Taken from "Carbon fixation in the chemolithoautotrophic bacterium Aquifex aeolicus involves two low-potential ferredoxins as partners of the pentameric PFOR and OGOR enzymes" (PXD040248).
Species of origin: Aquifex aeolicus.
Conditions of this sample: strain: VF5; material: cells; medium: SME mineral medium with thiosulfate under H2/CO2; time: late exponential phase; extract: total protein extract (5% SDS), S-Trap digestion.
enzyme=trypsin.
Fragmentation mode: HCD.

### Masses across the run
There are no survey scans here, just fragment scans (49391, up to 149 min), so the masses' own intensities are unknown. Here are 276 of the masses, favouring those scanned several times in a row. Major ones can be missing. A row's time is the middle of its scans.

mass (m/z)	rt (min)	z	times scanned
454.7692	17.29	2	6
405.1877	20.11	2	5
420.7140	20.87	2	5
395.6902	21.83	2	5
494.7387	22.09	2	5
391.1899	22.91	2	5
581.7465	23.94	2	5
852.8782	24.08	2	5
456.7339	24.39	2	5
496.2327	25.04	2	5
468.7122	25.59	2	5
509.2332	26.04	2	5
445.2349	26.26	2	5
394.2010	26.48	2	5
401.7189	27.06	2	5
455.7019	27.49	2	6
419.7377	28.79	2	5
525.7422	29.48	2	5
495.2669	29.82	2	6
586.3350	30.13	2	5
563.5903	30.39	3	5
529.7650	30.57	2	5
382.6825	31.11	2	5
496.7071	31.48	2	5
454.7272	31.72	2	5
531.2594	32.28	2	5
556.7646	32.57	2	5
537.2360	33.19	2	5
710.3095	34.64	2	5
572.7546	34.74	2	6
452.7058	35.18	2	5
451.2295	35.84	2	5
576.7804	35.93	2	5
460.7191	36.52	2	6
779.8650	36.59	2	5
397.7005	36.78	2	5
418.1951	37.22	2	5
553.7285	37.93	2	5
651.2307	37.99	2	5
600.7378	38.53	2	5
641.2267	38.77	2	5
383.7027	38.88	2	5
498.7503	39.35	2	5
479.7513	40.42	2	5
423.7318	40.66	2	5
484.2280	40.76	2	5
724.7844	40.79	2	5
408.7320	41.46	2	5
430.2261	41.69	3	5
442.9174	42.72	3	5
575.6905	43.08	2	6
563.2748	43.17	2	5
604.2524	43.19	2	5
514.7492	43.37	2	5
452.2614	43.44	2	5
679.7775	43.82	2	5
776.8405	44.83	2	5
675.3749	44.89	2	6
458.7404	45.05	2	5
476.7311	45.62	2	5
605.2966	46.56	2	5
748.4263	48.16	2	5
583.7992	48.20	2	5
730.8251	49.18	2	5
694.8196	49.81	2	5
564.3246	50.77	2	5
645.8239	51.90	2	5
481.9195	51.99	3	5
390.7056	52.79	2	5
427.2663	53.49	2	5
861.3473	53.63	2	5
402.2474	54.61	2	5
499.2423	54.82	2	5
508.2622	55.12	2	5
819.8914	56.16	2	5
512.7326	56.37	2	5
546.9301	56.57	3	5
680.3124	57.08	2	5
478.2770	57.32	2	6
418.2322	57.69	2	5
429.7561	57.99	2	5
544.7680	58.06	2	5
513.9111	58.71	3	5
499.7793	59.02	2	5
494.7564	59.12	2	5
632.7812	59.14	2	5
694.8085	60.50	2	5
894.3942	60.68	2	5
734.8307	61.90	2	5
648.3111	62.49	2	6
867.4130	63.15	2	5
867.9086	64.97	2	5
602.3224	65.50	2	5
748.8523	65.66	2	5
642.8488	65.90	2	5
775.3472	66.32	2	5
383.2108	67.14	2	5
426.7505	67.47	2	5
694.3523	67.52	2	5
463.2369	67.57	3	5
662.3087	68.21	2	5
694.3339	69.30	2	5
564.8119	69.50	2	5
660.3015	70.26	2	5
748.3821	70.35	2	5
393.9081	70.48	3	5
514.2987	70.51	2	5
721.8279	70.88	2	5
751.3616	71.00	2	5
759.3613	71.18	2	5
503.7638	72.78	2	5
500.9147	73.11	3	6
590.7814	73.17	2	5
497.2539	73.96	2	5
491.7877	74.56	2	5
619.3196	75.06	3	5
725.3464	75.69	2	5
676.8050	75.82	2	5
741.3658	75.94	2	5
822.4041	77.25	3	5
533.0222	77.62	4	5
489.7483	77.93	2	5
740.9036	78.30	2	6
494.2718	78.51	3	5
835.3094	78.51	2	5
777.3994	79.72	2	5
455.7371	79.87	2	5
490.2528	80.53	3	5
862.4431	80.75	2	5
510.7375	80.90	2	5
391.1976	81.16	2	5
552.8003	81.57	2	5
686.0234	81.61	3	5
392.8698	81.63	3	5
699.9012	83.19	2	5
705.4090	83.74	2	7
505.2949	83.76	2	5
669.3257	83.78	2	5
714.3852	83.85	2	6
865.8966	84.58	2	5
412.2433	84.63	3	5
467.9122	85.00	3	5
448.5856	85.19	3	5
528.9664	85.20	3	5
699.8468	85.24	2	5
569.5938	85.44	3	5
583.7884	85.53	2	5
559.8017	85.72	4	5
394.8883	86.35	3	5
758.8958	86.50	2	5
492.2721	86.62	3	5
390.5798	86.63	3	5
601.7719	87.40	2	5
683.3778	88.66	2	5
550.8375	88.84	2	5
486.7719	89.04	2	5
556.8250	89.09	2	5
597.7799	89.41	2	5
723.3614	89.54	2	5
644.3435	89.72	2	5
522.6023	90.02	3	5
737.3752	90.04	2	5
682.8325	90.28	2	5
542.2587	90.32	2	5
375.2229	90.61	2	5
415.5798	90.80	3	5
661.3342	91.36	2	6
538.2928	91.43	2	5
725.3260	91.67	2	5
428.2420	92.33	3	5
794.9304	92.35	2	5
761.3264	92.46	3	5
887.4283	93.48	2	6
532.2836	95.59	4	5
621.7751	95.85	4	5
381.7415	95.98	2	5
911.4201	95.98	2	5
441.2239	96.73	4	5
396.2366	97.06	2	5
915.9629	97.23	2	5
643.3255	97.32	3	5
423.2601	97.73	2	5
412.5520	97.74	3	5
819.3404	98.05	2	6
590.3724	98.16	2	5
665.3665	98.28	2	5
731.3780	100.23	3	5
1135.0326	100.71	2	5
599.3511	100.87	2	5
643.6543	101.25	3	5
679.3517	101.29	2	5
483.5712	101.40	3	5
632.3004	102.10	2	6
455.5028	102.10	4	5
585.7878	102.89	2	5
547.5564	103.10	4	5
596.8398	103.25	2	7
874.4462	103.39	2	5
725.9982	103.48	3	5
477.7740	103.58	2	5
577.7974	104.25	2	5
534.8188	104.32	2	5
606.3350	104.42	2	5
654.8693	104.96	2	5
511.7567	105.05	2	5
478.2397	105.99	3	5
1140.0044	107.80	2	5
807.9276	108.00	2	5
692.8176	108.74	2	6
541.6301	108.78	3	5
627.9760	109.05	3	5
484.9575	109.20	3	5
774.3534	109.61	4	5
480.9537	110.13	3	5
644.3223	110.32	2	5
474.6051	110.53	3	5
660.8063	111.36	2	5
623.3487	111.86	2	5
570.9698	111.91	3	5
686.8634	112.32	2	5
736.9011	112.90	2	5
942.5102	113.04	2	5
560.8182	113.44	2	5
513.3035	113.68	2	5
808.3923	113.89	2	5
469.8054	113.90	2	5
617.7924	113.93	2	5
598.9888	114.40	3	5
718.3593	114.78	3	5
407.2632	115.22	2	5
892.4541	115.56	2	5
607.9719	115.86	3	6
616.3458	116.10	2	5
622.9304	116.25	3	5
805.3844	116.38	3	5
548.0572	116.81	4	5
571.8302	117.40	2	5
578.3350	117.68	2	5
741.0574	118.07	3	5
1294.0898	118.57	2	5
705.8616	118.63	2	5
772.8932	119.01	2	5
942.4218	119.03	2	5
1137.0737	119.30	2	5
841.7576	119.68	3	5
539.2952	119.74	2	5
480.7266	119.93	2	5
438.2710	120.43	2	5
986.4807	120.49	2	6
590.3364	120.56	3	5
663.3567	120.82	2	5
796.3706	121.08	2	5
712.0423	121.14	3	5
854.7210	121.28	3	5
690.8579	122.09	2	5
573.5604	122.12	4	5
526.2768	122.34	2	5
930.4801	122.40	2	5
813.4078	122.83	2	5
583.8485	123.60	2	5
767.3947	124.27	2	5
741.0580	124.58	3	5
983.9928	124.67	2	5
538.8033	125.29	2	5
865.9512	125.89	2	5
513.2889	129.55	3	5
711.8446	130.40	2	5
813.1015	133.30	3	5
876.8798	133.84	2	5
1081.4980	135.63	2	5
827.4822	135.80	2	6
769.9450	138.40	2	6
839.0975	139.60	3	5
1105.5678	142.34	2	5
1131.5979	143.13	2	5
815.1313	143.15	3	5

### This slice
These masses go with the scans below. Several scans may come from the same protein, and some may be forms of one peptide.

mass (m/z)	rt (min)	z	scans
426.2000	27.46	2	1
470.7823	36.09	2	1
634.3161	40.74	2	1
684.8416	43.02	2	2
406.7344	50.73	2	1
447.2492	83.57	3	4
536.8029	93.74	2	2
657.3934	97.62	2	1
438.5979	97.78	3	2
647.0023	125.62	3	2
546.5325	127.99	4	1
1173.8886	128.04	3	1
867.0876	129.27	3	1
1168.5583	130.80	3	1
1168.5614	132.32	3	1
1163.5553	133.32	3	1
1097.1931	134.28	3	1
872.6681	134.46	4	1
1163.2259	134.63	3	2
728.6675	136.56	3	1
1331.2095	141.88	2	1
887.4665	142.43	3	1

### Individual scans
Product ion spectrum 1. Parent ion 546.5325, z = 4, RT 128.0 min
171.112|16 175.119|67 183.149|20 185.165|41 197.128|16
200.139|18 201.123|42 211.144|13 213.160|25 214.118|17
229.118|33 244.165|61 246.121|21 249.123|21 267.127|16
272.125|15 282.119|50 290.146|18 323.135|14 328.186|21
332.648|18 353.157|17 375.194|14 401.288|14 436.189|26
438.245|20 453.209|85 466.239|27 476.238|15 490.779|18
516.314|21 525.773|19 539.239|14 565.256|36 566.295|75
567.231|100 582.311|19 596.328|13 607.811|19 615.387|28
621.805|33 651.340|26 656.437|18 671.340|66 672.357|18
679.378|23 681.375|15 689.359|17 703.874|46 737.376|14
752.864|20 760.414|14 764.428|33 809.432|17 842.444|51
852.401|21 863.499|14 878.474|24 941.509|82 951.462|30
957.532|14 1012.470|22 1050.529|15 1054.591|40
Peak labels: 175.119 [y1+] | 290.146 [y2+] | 453.209 [y3+] | 566.295 [y4+] | 679.378 [y5+] | 842.444 [y6+] | 941.509 [y7+] | 1054.591 [y8+] | 596.328 [y9++] | 703.874 [y12++] | 760.414 [y13++] | 282.119 [b3+] | 436.189 [b5+] | 567.231 [b6+] | 332.648 [b7++] | 621.805 [b13++] | 671.340 [b14++] | 752.864 [b15++] | 539.239 [a6+] | 171.112 [int(LG)] | 183.149 [int(PL-CO)] | 185.165 [int(IV-CO)] | 211.144 [int(PL)] | 213.160 [int(IV)] | 353.157 [int(GASH)]
Proposed sequence: SGHPGMPLGASHIVYLLYDR (confidence 99%)
Source protein: Transketolase (tkt, O67642)

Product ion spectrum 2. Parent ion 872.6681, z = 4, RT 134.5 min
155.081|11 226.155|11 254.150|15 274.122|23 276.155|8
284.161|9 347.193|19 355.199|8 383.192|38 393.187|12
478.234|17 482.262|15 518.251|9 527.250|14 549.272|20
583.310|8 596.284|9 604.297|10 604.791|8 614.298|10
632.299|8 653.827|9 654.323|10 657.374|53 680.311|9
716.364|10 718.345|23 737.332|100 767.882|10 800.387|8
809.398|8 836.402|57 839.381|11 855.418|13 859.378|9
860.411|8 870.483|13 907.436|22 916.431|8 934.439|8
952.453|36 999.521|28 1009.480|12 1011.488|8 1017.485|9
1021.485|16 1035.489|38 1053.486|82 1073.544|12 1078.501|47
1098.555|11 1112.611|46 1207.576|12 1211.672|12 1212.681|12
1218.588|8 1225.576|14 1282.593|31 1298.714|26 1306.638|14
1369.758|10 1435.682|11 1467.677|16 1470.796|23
Peak labels: 276.155 [y2+] | 347.193 [y3+] | 478.234 [y4+] | 549.272 [y5+] | 680.311 [y6+] | 737.332 [y7+] | 836.402 [y8+] | 907.436 [y9+] | 1021.485 [y10+] | 1078.501 [y11+] | 1225.576 [y12+] | 1282.593 [y13+] | 1467.677 [y15+] | 393.187 [b4+] | 839.381 [b8+] | 952.453 [b9+] | 1053.486 [b10+] | 527.250 [b10++] | 1207.576 [b12+] | 604.297 [b12++] | 1306.638 [b13+] | 653.827 [b13++] | 1435.682 [b14+] | 718.345 [b14++] | 767.882 [b15++] | 934.439 [b9-H2O+] | 1035.489 [b10-H2O+] | 518.251 [b10-H2O++] | 809.398 [b16-H2O++] | 155.081 [int(PG)] | 254.150 [int(PGV)] | 274.122 [int(AMA)] | 355.199 [int(TPGV)] | 383.192 [int(PGVE)] | 482.262 [int(PGVEV)] | 583.310 [int(PGVEVT)] | 654.323 [b13++ iso1]
Proposed sequence: TPGHPEYGLTPGVEVTTGNLGQGFGNAVGMAMAEK (confidence 99%)
Source protein: Transketolase (tkt, O67642)

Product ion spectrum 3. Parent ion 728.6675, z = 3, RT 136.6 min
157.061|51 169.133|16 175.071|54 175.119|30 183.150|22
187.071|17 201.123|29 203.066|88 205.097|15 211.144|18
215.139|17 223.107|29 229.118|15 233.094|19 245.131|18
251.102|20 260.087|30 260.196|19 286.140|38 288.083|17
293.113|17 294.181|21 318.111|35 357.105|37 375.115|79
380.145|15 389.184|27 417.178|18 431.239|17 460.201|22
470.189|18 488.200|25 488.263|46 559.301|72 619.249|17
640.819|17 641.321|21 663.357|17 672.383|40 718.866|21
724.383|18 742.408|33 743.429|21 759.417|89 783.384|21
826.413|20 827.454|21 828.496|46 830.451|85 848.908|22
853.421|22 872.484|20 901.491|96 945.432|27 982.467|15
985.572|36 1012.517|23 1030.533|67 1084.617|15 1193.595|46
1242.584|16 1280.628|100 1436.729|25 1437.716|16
Peak labels: 294.181 [y2+] | 431.239 [y3+] | 488.263 [y4+] | 559.301 [y5+] | 672.383 [y6+] | 759.417 [y7+] | 830.451 [y8+] | 901.491 [y9+] | 1030.533 [y10+] | 1193.595 [y11+] | 1280.628 [y12+] | 640.819 [y12++] | 1436.729 [y14+] | 718.866 [y14++] | 783.384 [y15++] | 848.908 [y16++] | 203.066 [b2+] | 260.087 [b3+] | 375.115 [b4+] | 488.200 [b5+] | 1012.517 [y10-H2O+] | 982.467 [y19-H2O++] | 357.105 [b4-H2O+] | 470.189 [b5-H2O+] | 175.071 [a2+] | 460.201 [a5+] | 187.071 [int(EG)] | 201.123 [int(SL)] | 223.107 [int(SY-CO)] | 229.118 [int(DL)] | 233.094 [int(SY-H2O)] | 245.131 [int(LM)] | 251.102 [int(SY)] | 286.140 [int(GDL)] | 288.083 [int(DGD)] | 293.113 [int(YE)] | 318.111 [int(MEG)] | 380.145 [int(SYE)] | 417.178 [int(GDLM)] | 641.321 [y12++ iso1]
Proposed sequence: SDGDLMEGVSYEAASLAGHFK (confidence 99%)
Source protein: Transketolase (tkt, O67642)

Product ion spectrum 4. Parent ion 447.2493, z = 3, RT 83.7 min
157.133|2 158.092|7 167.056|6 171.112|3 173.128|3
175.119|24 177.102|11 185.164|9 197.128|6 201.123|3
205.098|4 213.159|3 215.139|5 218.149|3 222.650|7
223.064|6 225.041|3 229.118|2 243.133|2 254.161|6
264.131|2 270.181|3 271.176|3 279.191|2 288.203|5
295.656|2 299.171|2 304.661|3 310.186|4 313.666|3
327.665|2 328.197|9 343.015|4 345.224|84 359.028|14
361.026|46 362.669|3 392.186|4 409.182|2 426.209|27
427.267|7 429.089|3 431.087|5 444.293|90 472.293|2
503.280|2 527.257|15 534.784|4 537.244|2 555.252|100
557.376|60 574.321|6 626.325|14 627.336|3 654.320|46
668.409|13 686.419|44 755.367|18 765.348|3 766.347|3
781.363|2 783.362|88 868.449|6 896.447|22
Peak labels: nothing assigned
Proposed sequence: none found

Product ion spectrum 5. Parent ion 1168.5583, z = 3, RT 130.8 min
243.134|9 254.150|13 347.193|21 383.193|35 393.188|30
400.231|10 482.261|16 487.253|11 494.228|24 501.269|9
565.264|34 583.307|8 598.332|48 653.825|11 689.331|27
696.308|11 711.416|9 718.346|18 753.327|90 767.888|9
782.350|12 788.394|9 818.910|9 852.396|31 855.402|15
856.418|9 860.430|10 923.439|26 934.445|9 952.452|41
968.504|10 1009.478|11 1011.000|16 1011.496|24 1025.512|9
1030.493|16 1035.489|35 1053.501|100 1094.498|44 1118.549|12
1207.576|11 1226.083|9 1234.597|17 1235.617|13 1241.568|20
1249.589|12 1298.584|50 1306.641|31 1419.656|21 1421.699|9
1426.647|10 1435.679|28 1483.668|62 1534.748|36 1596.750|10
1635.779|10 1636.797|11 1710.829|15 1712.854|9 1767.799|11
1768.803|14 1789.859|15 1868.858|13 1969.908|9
Relative to scan 2, the neutral mass is about 16.01 Da heavier. Recurring here: that scan's b10+, b12+, b13+, b13++, b14+, b14++, b15++ and y3+. Shifted by that mass: scan 2's y6+ to 696.308, y7+ to 753.327, y8+ to 852.396, y9+ to 923.439, y11+ to 1094.498.
Peak labels: 347.193 [y3+] | 494.228 [y4+] | 565.264 [y5+] | 696.308 [y6+] | 753.327 [y7+] | 852.396 [y8+] | 923.439 [y9+] | 1094.498 [y11+] | 1241.568 [y12+] | 1298.584 [y13+] | 1426.647 [y14+] | 1483.668 [y15+] | 1596.750 [y16+] | 1767.799 [y18+] | 1868.858 [y19+] | 1969.908 [y20+] | 1226.083 [y25++] | 393.188 [b4+] | 782.350 [b7+] | 952.452 [b9+] | 1053.501 [b10+] | 1207.576 [b12+] | 1306.641 [b13+] | 653.825 [b13++] | 1435.679 [b14+] | 718.346 [b14++] | 1534.748 [b15+] | 767.888 [b15++] | 1011.000 [b20++] | 501.269 [y5-CH4SO+] | 689.331 [y7-CH4SO+] | 788.394 [y8-CH4SO+] | 1030.493 [y11-CH4SO+] | 1234.597 [y13-CH4SO+] | 934.445 [b9-H2O+] | 1035.489 [b10-H2O+] | 1025.512 [a10+] | 254.150 [int(PGV)] | 383.193 [int(PGVE)] | 482.261 [int(PGVEV)] | 583.307 [int(PGVEVT)] | 1011.496 [b20++ iso1] | 1768.803 [y18+ iso1]
Proposed sequence: TPGHPEYGLTPGVEVTTGNLGQGFGNAVGMAM(+15.99)AEK (confidence 99%)
Source protein: Transketolase (tkt, O67642)

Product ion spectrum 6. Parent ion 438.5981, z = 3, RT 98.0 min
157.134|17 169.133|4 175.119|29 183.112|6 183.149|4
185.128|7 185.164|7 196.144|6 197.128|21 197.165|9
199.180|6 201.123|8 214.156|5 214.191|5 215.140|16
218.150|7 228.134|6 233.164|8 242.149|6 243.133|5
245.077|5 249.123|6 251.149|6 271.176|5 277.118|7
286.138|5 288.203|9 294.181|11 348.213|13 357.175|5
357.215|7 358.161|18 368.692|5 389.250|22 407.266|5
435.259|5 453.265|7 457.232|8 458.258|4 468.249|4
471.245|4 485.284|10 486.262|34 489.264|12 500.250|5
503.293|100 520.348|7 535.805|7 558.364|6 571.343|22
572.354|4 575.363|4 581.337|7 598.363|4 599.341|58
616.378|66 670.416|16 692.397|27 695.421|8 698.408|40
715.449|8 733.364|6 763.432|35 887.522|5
Peak labels: 175.119 [y1+] | 288.203 [y2+] | 389.250 [y3+] | 503.293 [y4+] | 616.378 [y5+] | 715.449 [y6+] | 357.215 [b3+] | 486.262 [b4+] | 599.341 [b5+] | 698.408 [b6+] | 271.176 [y2-NH3+] | 485.284 [y4-H2O+] | 598.363 [y5-H2O+] | 468.249 [b4-H2O+] | 581.337 [b5-H2O+] | 214.191 [a2+] | 458.258 [a4+] | 571.343 [a5+] | 670.416 [a6+] | 197.128 [int(TI-H2O)] | 215.140 [int(TI)] | 228.134 [int(IN)] | 243.133 [int(EL)] | 245.077 [int(DE)] | 358.161 [int(IDE)] | 457.232 [int(DELV)] | 471.245 [int(IDEL)]
Proposed sequence: KIDELVINTIR (confidence 99%)
Source protein: Transketolase (tkt, O67642)

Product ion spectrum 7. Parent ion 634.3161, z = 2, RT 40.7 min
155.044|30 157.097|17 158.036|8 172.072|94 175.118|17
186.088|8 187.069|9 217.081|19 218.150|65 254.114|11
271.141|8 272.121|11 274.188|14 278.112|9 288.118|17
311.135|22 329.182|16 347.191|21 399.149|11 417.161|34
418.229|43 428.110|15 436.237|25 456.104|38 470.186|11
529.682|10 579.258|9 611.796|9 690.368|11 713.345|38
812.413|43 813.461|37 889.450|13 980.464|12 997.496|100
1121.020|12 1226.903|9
Peak labels: 436.237 [y4+] | 713.345 [y6+] | 812.413 [y7+] | 997.496 [y9+] | 172.072 [b2+] | 271.141 [b3+] | 418.229 [y4-H2O+] | 980.464 [y9-NH3+] | 155.044 [b2-NH3+] | 254.114 [b3-NH3+] | 311.135 [b4-NH3+] | 157.097 [int(VG)] | 186.088 [int(GQ)] | 278.112 [int(NY)]
Proposed sequence: GNVGQVNYSTTK (confidence 90%)
Source protein: 3-oxoacyl-[acyl-carrier-protein] reductase FabG (fabG, O67610)

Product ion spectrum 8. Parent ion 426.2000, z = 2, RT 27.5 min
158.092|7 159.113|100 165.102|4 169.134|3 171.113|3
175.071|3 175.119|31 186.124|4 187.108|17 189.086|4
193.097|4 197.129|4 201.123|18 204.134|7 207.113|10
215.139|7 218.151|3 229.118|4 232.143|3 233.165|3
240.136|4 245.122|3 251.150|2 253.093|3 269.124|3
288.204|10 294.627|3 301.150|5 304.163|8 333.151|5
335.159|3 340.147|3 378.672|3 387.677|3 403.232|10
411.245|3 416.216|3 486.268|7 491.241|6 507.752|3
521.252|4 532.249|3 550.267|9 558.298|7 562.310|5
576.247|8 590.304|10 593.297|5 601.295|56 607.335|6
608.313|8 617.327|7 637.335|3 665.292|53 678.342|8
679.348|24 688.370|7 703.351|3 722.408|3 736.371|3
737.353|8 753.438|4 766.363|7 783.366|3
Peak labels: 175.119 [y1+] | 304.163 [y2+] | 403.232 [y3+] | 550.267 [y4+] | 665.292 [y5+] | 333.151 [y5++] | 187.108 [b2+] | 158.092 [y1-NH3+] | 486.268 [y4-CH4SO+] | 532.249 [y4-H2O+] | 601.295 [y5-CH4SO+] | 301.150 [y5-CH4SO++] | 159.113 [a2+] | 201.123 [int(VE-CO)] | 229.118 [int(VE)]
Proposed sequence: SVDM(+15.99)VER (confidence 99%)
Source protein: Transketolase (tkt, O67642)

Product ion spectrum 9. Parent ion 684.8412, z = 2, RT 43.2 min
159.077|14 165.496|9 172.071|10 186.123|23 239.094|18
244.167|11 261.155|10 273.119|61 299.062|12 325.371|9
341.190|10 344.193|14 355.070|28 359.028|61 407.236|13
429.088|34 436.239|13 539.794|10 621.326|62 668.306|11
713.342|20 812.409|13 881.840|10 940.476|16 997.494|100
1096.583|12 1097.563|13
Against scan 7, the neutral mass is about 101.05 Da heavier. Recurring here: that scan's y4+, y6+, y7+ and y9+. Shifted by that mass: that scan's b2+ to 273.119 (b3+ here).
Peak labels: 436.239 [y4+] | 713.342 [y6+] | 812.409 [y7+] | 940.476 [y8+] | 997.494 [y9+] | 1096.583 [y10+] | 159.077 [b2+] | 273.119 [b3+] | 172.071 [int(GN)]
Proposed sequence: TGNVGQVNYSTTK (confidence 99%)
Source protein: 3-oxoacyl-[acyl-carrier-protein] reductase FabG (fabG, O67610)

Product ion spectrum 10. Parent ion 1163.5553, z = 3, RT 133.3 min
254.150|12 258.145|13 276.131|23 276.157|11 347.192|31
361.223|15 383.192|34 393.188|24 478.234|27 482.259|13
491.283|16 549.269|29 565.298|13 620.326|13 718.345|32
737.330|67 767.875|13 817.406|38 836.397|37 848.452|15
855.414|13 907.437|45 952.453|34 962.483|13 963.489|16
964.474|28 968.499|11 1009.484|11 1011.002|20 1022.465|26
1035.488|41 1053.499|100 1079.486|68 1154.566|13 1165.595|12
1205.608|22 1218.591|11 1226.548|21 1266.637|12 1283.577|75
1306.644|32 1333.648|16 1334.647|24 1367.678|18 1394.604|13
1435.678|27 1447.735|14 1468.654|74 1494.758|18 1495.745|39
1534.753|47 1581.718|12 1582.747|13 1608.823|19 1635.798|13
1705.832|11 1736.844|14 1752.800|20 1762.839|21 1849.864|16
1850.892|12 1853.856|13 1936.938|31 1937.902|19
Against scan 2, the neutral mass is about 1.00 Da heavier. The peaks in common include that scan's b15++, y2+, y3+, y4+, y5+, y7+, y8+ and y9+. Moved by the same mass: that scan's y10+ to 1022.465, y11+ to 1079.486, y13+ to 1283.577, y15+ to 1468.654.
Peak labels: 276.157 [y2+] | 347.192 [y3+] | 478.234 [y4+] | 549.269 [y5+] | 737.330 [y7+] | 836.397 [y8+] | 907.437 [y9+] | 1022.465 [y10+] | 1079.486 [y11+] | 1226.548 [y12+] | 1283.577 [y13+] | 1468.654 [y15+] | 1752.800 [y18+] | 1853.856 [y19+] | 1218.591 [y25++] | 393.188 [b4+] | 952.453 [b9+] | 1053.499 [b10+] | 1306.644 [b13+] | 1435.678 [b14+] | 718.345 [b14++] | 1534.753 [b15+] | 767.875 [b15++] | 1635.798 [b16+] | 1736.844 [b17+] | 1011.002 [b20++] | 258.145 [y2-H2O+] | 1394.604 [y14-NH3+] | 1035.488 [b10-H2O+] | 254.150 [int(PGV)] | 383.192 [int(PGVE)] | 482.259 [int(PGVEV)]
Proposed sequence: TPGHPEYGLTPGVEVTTGNLGQGFGN(+0.98)AVGMAMAEK (confidence 99%)
Source protein: Transketolase (tkt, O67642)

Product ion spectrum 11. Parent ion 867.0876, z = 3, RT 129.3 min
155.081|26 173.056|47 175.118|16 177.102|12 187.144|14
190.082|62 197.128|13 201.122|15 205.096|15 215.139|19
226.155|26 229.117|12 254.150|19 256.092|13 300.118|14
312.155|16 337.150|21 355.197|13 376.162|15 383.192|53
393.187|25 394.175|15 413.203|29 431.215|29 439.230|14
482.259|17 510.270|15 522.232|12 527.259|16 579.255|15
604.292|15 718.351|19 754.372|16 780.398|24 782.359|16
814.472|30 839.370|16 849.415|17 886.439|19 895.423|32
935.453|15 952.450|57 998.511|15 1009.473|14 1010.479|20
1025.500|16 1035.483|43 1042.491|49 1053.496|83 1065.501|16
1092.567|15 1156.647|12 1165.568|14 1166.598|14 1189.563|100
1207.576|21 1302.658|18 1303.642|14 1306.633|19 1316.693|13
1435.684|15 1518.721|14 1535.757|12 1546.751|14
Relative to scan 2, the neutral mass is about 888.40 Da lighter. Shared peaks include scan 2's b9+, b10+, b10++, b12+, b12++, b13+, b14+ and b14++.
Peak labels: 190.082 [y2+] | 337.150 [y3+] | 394.175 [y4+] | 522.232 [y5+] | 579.255 [y6+] | 1065.501 [y11+] | 1546.751 [y16+] | 393.187 [b4+] | 782.359 [b7+] | 839.370 [b8+] | 952.450 [b9+] | 1053.496 [b10+] | 527.259 [b10++] | 1207.576 [b12+] | 604.292 [b12++] | 1306.633 [b13+] | 1435.684 [b14+] | 718.351 [b14++] | 173.056 [y2-NH3+] | 376.162 [y4-H2O+] | 1035.483 [b10-H2O+] | 1189.563 [b12-H2O+] | 1025.500 [a10+] | 155.081 [int(PG)] | 177.102 [int(GF-CO)] | 187.144 [int(LT-CO)] | 197.128 [int(LT-H2O)] | 201.122 [int(VT)] | 205.096 [int(GF)] | 215.139 [int(LT)] | 229.117 [int(VE)] | 254.150 [int(PGV)] | 355.197 [int(TPGV)] | 383.192 [int(PGVE)] | 431.215 [int(EVTT)] | 482.259 [int(PGVEV)]
Proposed sequence: TPGHPEYGLTPGVEVTTGNLGQGFGN (confidence 99%)
Source protein: Transketolase (tkt, O67642)

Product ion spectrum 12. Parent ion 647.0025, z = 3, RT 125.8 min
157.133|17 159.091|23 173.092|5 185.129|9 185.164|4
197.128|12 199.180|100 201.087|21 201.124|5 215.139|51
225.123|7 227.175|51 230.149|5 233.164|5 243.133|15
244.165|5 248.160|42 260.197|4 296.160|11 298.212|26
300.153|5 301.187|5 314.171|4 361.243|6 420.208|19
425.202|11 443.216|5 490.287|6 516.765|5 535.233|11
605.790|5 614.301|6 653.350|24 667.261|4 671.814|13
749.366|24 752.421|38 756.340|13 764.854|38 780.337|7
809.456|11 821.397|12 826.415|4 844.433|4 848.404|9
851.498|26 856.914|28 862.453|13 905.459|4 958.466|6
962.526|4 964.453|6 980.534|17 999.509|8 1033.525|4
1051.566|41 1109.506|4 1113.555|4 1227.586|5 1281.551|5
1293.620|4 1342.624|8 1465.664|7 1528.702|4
Peak labels: 248.160 [y2+] | 420.208 [y4+] | 535.233 [y5+] | 749.366 [y7+] | 862.453 [y8+] | 999.509 [y9+] | 1113.555 [y10+] | 1227.586 [y11+] | 614.301 [y11++] | 1342.624 [y12+] | 671.814 [y12++] | 1528.702 [y13+] | 764.854 [y13++] | 821.397 [y14++] | 856.914 [y15++] | 227.175 [b2+] | 298.212 [b3+] | 230.149 [y2-H2O+] | 173.092 [y3-H2O++] | 844.433 [y8-H2O+] | 605.790 [y11-NH3++] | 756.340 [y13-NH3++] | 848.404 [y15-NH3++] | 199.180 [a2+] | 157.133 [int(IA-CO)] | 185.129 [int(IA)] | 197.128 [int(IT-H2O)] | 215.139 [int(IT)] | 159.091 [immonium W]
Proposed sequence: LIAIWDNNHITIDGDTK (confidence 99%)
Source protein: Transketolase (tkt, O67642)

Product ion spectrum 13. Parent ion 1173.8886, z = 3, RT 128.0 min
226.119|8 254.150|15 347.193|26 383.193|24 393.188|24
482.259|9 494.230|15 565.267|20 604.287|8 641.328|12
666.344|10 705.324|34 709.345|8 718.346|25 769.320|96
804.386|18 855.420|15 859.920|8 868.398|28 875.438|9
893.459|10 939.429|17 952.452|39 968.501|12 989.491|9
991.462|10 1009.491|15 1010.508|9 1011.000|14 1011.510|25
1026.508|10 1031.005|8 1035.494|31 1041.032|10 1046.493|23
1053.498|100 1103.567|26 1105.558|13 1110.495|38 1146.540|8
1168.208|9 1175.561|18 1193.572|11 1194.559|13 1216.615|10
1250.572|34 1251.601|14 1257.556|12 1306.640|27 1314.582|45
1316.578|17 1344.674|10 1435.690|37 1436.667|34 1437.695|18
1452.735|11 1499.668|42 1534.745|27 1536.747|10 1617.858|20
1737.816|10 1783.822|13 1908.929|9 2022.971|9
Relative to scan 5, this peptide measures about 15.99 Da heavier. The peaks in common include that scan's b13+, b14+, b14++, b15+, b20++, y3+, y4+ and y5+. Moved by the same mass: that scan's y7+ to 769.320, y8+ to 868.398, y9+ to 939.429, y11+ to 1110.495, y12+ to 1257.556.
Peak labels: 347.193 [y3+] | 494.230 [y4+] | 565.267 [y5+] | 769.320 [y7+] | 868.398 [y8+] | 939.429 [y9+] | 1110.495 [y11+] | 1257.556 [y12+] | 1314.582 [y13+] | 1499.668 [y15+] | 1783.822 [y18+] | 393.188 [b4+] | 952.452 [b9+] | 1053.498 [b10+] | 604.287 [b12++] | 1306.640 [b13+] | 1435.690 [b14+] | 718.346 [b14++] | 1534.745 [b15+] | 1011.000 [b20++] | 705.324 [y7-CH4SO+] | 1046.493 [y11-CH4SO+] | 1035.494 [b10-H2O+] | 709.345 [b14-H2O++] | 859.920 [b17-H2O++] | 1031.005 [b21-NH3++] | 1168.208 [p-NH3+++] | 254.150 [int(PGV)] | 383.193 [int(PGVE)] | 482.259 [int(PGVEV)] | 1011.510 [b20++ iso1]
Proposed sequence: TPGHPEYGLTPGVEVTTGNLGQGFGNAVGM(+15.99)AM(+15.99)AEK (confidence 99%)
Source protein: Transketolase (tkt, O67642)

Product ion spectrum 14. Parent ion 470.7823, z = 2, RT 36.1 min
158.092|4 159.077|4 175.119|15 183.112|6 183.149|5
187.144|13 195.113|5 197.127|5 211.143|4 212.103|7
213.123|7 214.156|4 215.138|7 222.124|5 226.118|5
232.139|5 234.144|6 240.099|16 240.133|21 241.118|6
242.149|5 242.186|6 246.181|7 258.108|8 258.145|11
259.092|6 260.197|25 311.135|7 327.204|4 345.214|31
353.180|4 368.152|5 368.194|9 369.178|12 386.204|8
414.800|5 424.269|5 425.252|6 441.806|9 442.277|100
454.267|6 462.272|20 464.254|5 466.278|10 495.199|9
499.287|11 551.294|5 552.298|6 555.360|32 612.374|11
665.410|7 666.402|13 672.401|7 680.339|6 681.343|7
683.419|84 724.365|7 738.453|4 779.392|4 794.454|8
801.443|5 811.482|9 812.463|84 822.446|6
Peak labels: 175.119 [y1+] | 232.139 [y2+] | 442.277 [y4+] | 555.360 [y5+] | 683.419 [y6+] | 812.463 [y7+] | 258.145 [b2+] | 386.204 [b3+] | 499.287 [b4+] | 158.092 [y1-NH3+] | 424.269 [y4-H2O+] | 425.252 [y4-NH3+] | 794.454 [y7-H2O+] | 240.133 [b2-H2O+] | 241.118 [b2-NH3+] | 368.194 [b3-H2O+] | 369.178 [b3-NH3+] | 462.272 [p-NH3++] | 183.149 [int(IP-CO)] | 211.143 [int(IP)] | 214.156 [int(QI-CO)] | 240.099 [int(EQ-H2O)] | 242.149 [int(QI)] | 258.108 [int(EQ)]
Proposed sequence: KEQIPLGR (confidence 99%)
Source protein: 3-oxoacyl-[acyl-carrier-protein] reductase FabG (fabG, O67610)

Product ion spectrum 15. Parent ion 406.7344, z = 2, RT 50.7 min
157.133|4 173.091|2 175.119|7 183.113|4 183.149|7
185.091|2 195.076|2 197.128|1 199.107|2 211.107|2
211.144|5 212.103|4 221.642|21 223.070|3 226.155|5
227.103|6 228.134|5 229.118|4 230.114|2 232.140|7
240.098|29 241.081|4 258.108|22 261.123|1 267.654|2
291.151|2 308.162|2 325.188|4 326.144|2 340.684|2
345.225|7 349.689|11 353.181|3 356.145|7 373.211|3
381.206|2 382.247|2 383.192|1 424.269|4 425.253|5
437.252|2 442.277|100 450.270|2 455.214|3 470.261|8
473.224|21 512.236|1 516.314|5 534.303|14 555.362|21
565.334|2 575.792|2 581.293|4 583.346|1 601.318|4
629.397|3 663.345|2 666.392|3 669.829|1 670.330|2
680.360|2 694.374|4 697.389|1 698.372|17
Relative to scan 14, this peptide measures about 128.10 Da lighter. Recurring here: that scan's y1+, y2+, y4+ and y5+. Moved by the same mass: that scan's b3+ to 258.108 (b2+ here).
Peak labels: 175.119 [y1+] | 232.140 [y2+] | 345.225 [y3+] | 442.277 [y4+] | 221.642 [y4++] | 555.362 [y5+] | 258.108 [b2+] | 424.269 [y4-H2O+] | 425.253 [y4-NH3+] | 666.392 [y6-NH3+] | 240.098 [b2-H2O+] | 241.081 [b2-NH3+] | 353.181 [b3-H2O+] | 230.114 [a2+]
Proposed sequence: EQIPLGR (confidence 99%)
Source protein: 3-oxoacyl-[acyl-carrier-protein] reductase FabG (fabG, O67610)
Probable co-eluting peptide: LPKPEEV, 2+, precursor 406.23. Ions: 211.144 [b2+] | 473.224 [y4+] | 565.334 [b5+] | 601.318 [y5+] | 694.374 [b6+] | 698.372 [y6+]

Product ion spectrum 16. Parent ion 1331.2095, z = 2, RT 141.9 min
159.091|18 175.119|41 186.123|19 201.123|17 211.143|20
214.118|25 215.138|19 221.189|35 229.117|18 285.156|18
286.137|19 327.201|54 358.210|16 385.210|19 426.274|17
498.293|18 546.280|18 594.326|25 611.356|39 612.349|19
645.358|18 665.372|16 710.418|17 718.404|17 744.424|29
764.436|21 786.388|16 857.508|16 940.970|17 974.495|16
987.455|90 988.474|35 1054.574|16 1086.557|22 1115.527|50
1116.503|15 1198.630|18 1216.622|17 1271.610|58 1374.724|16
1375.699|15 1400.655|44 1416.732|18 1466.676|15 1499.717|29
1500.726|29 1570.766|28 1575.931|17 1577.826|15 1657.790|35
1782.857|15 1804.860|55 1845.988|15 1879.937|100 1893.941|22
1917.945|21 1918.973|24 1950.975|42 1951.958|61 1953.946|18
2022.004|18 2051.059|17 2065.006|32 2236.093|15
Peak labels: 718.404 [y6+] | 1782.857 [y16+] | 1879.937 [y17+] | 1950.975 [y18+] | 214.118 [b2+] | 327.201 [b3+] | 426.274 [b4+] | 611.356 [b6+] | 710.418 [b7+] | 594.326 [b6-NH3+] | 764.436 [b8-NH3+] | 186.123 [a2+] | 285.156 [int(VNA)]
Proposed sequence: NVLVNAVAPGFIETDMTAVLSEEIK via the M+1 peak (confidence 90%)
Source protein: 3-oxoacyl-[acyl-carrier-protein] reductase FabG (fabG, O67610)

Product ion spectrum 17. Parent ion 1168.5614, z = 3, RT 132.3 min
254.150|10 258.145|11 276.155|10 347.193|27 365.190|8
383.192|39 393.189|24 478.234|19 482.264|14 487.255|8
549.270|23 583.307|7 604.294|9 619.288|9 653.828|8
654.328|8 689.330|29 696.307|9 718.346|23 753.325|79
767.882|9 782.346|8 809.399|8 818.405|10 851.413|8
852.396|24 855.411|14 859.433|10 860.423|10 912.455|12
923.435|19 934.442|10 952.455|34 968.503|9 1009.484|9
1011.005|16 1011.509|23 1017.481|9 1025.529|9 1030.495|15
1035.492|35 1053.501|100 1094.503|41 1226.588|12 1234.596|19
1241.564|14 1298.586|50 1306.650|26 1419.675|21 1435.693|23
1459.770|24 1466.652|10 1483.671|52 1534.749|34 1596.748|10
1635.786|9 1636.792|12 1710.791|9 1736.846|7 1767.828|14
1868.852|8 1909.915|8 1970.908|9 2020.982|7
The same precursor as scan 5, but 2 min later. A modification may sit on another residue here, which would move the fragments between the two sites. Shared peaks include scan 5's y9+, y11+, y12+, y13+, y15+, y16+, y18+ and y19+.
Peak labels: 276.155 [y2+] | 347.193 [y3+] | 478.234 [y4+] | 549.270 [y5+] | 696.307 [y6+] | 753.325 [y7+] | 852.396 [y8+] | 923.435 [y9+] | 1094.503 [y11+] | 1241.564 [y12+] | 1298.586 [y13+] | 1483.671 [y15+] | 1596.748 [y16+] | 1710.791 [y17+] | 1767.828 [y18+] | 1868.852 [y19+] | 393.189 [b4+] | 619.288 [b6+] | 782.346 [b7+] | 952.455 [b9+] | 1053.501 [b10+] | 604.294 [b12++] | 1306.650 [b13+] | 653.828 [b13++] | 1435.693 [b14+] | 718.346 [b14++] | 1534.749 [b15+] | 767.882 [b15++] | 1635.786 [b16+] | 818.405 [b16++] | 1736.846 [b17+] | 2020.982 [b20+] | 1011.005 [b20++] | 258.145 [y2-H2O+] | 689.330 [y7-CH4SO+] | 859.433 [y9-CH4SO+] | 1030.495 [y11-CH4SO+] | 1234.596 [y13-CH4SO+] | 1419.675 [y15-CH4SO+] | 1466.652 [y15-NH3+] | 934.442 [b9-H2O+] | 1035.492 [b10-H2O+] | 809.399 [b16-H2O++] | 254.150 [int(PGV)] | 383.192 [int(PGVE)] | 482.264 [int(PGVEV)] | 583.307 [int(PGVEVT)] | 654.328 [b13++ iso1] | 1011.509 [b20++ iso1] | 1636.792 [b16+ iso1]
Proposed sequence: TPGHPEYGLTPGVEVTTGNLGQGFGNAVGM(+15.99)AMAEK (confidence 99%)
Source protein: Transketolase (tkt, O67642)

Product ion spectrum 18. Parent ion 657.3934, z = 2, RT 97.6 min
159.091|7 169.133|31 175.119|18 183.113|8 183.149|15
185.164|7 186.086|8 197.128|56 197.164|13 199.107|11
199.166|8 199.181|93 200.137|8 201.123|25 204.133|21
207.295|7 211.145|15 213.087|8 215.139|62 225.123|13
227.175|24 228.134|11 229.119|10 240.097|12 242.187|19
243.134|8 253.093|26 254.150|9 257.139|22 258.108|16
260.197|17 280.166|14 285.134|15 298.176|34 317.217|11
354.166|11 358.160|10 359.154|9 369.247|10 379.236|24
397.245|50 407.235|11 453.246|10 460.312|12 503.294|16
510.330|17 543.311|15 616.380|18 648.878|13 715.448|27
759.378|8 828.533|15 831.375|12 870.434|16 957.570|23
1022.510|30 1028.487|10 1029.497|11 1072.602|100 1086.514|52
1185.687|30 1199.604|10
Same neutral mass as scan 6, in a different charge state and at about the same time. Recurring here: scan 6's y1+, y4+, y5+ and y6+.
Peak labels: 175.119 [y1+] | 503.294 [y4+] | 616.380 [y5+] | 715.448 [y6+] | 828.533 [y7+] | 957.570 [y8+] | 1072.602 [y9+] | 1185.687 [y10+] | 242.187 [b2+] | 397.245 [b7-H2O++] | 648.878 [p-NH3++] | 358.160 [int(IDE)]
Proposed sequence: KIDELVINTIR (confidence 99%)
Source protein: Transketolase (tkt, O67642)

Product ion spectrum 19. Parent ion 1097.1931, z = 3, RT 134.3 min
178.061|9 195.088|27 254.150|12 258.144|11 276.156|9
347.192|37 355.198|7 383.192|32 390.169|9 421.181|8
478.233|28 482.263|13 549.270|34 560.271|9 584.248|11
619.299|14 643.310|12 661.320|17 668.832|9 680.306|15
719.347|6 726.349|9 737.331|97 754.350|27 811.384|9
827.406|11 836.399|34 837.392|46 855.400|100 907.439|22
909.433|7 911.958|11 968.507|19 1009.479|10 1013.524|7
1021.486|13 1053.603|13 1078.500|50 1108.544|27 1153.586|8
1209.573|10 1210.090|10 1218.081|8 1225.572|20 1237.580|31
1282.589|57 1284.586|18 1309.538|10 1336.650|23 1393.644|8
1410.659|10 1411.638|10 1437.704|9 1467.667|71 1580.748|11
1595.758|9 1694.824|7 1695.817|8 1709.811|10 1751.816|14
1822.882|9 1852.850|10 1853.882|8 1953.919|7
Compared with scan 2, this peptide measures about 198.09 Da lighter. Shared peaks include that scan's y7+, y8+, y9+, y10+, y11+, y12+, y13+ and y15+. Shifted by that mass: scan 2's b9+ to 754.350 (b7+ here), b10+ to 855.400 (b8+ here), b12+ to 1009.479 (b10+ here), b13+ to 1108.544 (b11+ here), b14+ to 1237.580 (b12+ here).
Peak labels: 276.156 [y2+] | 347.192 [y3+] | 478.233 [y4+] | 549.270 [y5+] | 680.306 [y6+] | 737.331 [y7+] | 836.399 [y8+] | 907.439 [y9+] | 1021.486 [y10+] | 1078.500 [y11+] | 1225.572 [y12+] | 1282.589 [y13+] | 1410.659 [y14+] | 1467.667 [y15+] | 1580.748 [y16+] | 1694.824 [y17+] | 1751.816 [y18+] | 1852.850 [y19+] | 1953.919 [y20+] | 1218.081 [y25++] | 195.088 [b2+] | 421.181 [b4+] | 584.248 [b5+] | 754.350 [b7+] | 855.400 [b8+] | 1009.479 [b10+] | 1108.544 [b11+] | 1237.580 [b12+] | 619.299 [b12++] | 1336.650 [b13+] | 668.832 [b13++] | 1437.704 [b14+] | 719.347 [b14++] | 1595.758 [b16+] | 1709.811 [b17+] | 1822.882 [b18+] | 911.958 [b18++] | 258.144 [y2-H2O+] | 1393.644 [y14-NH3+] | 1209.573 [y25-NH3++] | 837.392 [b8-H2O+] | 827.406 [a8+] | 254.150 [int(PGV)] | 355.198 [int(TPGV)] | 383.192 [int(PGVE)] | 482.263 [int(PGVEV)] | 560.271 [int(PEYGL)] | 661.320 [int(PEYGLT)] | 1695.817 [y17+ iso1]
Proposed sequence: GHPEYGLTPGVEVTTGNLGQGFGNAVGMAMAEK (confidence 99%)
Source protein: Transketolase (tkt, O67642)

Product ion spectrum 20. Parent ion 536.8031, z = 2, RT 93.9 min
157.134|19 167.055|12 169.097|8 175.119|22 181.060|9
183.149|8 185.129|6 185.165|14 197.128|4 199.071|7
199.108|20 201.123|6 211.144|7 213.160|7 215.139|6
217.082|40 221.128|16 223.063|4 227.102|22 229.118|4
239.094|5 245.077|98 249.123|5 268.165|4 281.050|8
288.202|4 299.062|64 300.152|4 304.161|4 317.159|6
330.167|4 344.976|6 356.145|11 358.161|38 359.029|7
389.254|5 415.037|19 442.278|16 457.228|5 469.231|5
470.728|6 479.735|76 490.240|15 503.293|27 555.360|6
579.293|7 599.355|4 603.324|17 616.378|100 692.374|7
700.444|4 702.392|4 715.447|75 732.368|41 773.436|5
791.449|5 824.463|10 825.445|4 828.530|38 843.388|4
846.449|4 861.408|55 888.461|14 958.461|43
Relative to scan 18, this peptide measures about 241.18 Da lighter. Recurring here: scan 18's y1+, y4+, y5+, y6+ and y7+.
Peak labels: 175.119 [y1+] | 288.202 [y2+] | 389.254 [y3+] | 503.293 [y4+] | 616.378 [y5+] | 715.447 [y6+] | 828.530 [y7+] | 245.077 [b2+] | 358.161 [b3+] | 457.228 [b4+] | 599.355 [y5-NH3+] | 217.082 [a2+] | 330.167 [a3+] | 185.165 [int(LV-CO)] | 197.128 [int(TI-H2O)] | 213.160 [int(LV)] | 215.139 [int(TI)]
Proposed sequence: DELVINTIR (confidence 99%)
Source protein: Transketolase (tkt, O67642)

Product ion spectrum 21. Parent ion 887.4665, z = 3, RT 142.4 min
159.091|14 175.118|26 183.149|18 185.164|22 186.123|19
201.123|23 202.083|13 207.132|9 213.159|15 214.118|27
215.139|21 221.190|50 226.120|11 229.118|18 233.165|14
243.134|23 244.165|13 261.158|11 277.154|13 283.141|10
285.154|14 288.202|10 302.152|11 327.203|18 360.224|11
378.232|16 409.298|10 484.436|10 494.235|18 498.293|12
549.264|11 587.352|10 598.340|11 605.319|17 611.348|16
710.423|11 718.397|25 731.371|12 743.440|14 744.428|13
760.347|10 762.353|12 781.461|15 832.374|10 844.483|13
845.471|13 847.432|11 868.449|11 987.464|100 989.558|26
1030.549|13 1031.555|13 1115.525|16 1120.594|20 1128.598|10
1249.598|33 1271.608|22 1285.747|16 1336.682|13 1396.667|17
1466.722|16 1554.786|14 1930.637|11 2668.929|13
Peak labels: 605.319 [y5+] | 718.397 [y6+] | 989.558 [y9+] | 1120.594 [y10+] | 1336.682 [y12+] | 214.118 [b2+] | 327.203 [b3+] | 611.348 [b6+] | 710.423 [b7+] | 781.461 [b8+] | 186.123 [a2+]
Proposed sequence: NVLVNAVAPGFIETDMTAVLSEEIK (confidence 90%)
Source protein: 3-oxoacyl-[acyl-carrier-protein] reductase FabG (fabG, O67610)

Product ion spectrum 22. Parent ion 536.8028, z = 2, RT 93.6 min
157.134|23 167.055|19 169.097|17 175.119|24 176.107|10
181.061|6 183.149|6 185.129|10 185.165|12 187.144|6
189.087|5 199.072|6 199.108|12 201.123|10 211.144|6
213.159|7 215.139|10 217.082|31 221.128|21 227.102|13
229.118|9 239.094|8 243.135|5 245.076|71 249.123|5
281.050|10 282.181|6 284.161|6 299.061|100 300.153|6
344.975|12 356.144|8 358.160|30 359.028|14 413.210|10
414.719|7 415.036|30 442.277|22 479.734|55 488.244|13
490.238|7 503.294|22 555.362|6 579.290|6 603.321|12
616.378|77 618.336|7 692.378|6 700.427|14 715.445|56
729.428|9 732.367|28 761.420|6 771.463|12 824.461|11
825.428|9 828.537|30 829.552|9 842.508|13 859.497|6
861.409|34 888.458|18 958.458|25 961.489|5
Same precursor as scan 20 and at about the same time. Shared peaks include that scan's b2+, b3+, y1+, y4+, y5+, y6+ and y7+.
Peak labels: 175.119 [y1+] | 503.294 [y4+] | 616.378 [y5+] | 715.445 [y6+] | 828.537 [y7+] | 245.076 [b2+] | 358.160 [b3+] | 217.082 [a2+]
Proposed sequence: DELVINTIR (confidence 99%)
Source protein: Transketolase (tkt, O67642)

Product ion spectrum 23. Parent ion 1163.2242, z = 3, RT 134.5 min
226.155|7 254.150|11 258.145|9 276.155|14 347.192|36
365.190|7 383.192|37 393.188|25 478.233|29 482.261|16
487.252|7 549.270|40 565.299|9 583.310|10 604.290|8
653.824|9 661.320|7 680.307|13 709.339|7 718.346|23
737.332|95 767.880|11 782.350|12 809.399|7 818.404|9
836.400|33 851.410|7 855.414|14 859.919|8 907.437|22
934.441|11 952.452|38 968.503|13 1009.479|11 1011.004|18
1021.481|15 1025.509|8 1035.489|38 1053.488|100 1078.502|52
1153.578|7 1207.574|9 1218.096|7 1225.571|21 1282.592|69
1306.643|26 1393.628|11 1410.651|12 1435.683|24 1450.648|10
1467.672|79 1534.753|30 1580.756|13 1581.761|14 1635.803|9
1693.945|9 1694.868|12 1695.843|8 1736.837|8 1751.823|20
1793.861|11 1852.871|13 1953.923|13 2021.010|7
Same neutral mass as scan 2, at another charge and at about the same time. Recurring here: that scan's y7+, y8+, y9+, y10+, y11+, y12+, y13+ and y15+.
Peak labels: 276.155 [y2+] | 347.192 [y3+] | 478.233 [y4+] | 549.270 [y5+] | 680.307 [y6+] | 737.332 [y7+] | 836.400 [y8+] | 907.437 [y9+] | 1021.481 [y10+] | 1078.502 [y11+] | 1225.571 [y12+] | 1282.592 [y13+] | 1410.651 [y14+] | 1467.672 [y15+] | 1580.756 [y16+] | 1751.823 [y18+] | 1852.871 [y19+] | 1953.923 [y20+] | 1218.096 [y25++] | 393.188 [b4+] | 782.350 [b7+] | 952.452 [b9+] | 1207.574 [b12+] | 604.290 [b12++] | 1306.643 [b13+] | 653.824 [b13++] | 1435.683 [b14+] | 718.346 [b14++] | 1534.753 [b15+] | 767.880 [b15++] | 1635.803 [b16+] | 818.404 [b16++] | 1736.837 [b17+] | 1793.861 [b18+] | 2021.010 [b20+] | 1011.004 [b20++] | 258.145 [y2-H2O+] | 1393.628 [y14-NH3+] | 1450.648 [y15-NH3+] | 934.441 [b9-H2O+] | 1035.489 [b10-H2O+] | 709.339 [b14-H2O++] | 809.399 [b16-H2O++] | 859.919 [b17-H2O++] | 254.150 [int(PGV)] | 383.192 [int(PGVE)] | 482.261 [int(PGVEV)] | 583.310 [int(PGVEVT)] | 661.320 [int(PEYGLT)] | 1581.761 [y16+ iso1]
Proposed sequence: TPGHPEYGLTPGVEVTTGNLGQGFGNAVGMAMAEK (confidence 99%)
Source protein: Transketolase (tkt, O67642)

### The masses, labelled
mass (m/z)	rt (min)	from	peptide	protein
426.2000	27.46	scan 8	SVDM(+15.99)VER	tkt
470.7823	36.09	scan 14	KEQIPLGR	fabG
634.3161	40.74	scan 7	GNVGQVNYSTTK	fabG
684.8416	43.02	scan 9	TGNVGQVNYSTTK	fabG
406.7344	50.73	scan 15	EQIPLGR	fabG
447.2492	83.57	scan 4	unlabelled	-
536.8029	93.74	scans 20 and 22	DELVINTIR	tkt
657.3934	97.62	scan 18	KIDELVINTIR	tkt
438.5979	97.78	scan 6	KIDELVINTIR	tkt
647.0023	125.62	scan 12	LIAIWDNNHITIDGDTK	tkt
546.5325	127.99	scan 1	SGHPGMPLGASHIVYLLYDR	tkt
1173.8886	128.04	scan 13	TPGHPEYGLTPGVEVTTGNLGQGFGNAVGM(+15.99)AM(+15.99)AEK	tkt
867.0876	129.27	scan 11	TPGHPEYGLTPGVEVTTGNLGQGFGN	tkt
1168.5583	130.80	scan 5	TPGHPEYGLTPGVEVTTGNLGQGFGNAVGMAM(+15.99)AEK	tkt
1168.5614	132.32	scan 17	TPGHPEYGLTPGVEVTTGNLGQGFGNAVGM(+15.99)AMAEK	tkt
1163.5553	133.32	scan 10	TPGHPEYGLTPGVEVTTGNLGQGFGN(+0.98)AVGMAMAEK	tkt
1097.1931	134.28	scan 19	GHPEYGLTPGVEVTTGNLGQGFGNAVGMAMAEK	tkt
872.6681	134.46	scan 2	TPGHPEYGLTPGVEVTTGNLGQGFGNAVGMAMAEK	tkt
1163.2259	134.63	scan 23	TPGHPEYGLTPGVEVTTGNLGQGFGNAVGMAMAEK	tkt
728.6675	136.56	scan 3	SDGDLMEGVSYEAASLAGHFK	tkt
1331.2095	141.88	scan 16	NVLVNAVAPGFIETDMTAVLSEEIK via the M+1 peak	fabG
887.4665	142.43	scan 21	NVLVNAVAPGFIETDMTAVLSEEIK	fabG

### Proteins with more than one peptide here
- Scans 1, 2, 3, 5, 6, 8, 10, 11, 12, 13, 17, 18, 19, 20, 22 and 23: 9 peptides of Transketolase (tkt, O67642). These scans cover residues 32-42, 45-51, 54-73, 127-161, 184-204 and 208-224 of its 689 residues.
- Scans 7, 9, 14, 15, 16 and 21: 5 peptides of 3-oxoacyl-[acyl-carrier-protein] reductase FabG (fabG, O67610). These scans cover residues 149-161, 179-203 and 207-214 of its 248 residues.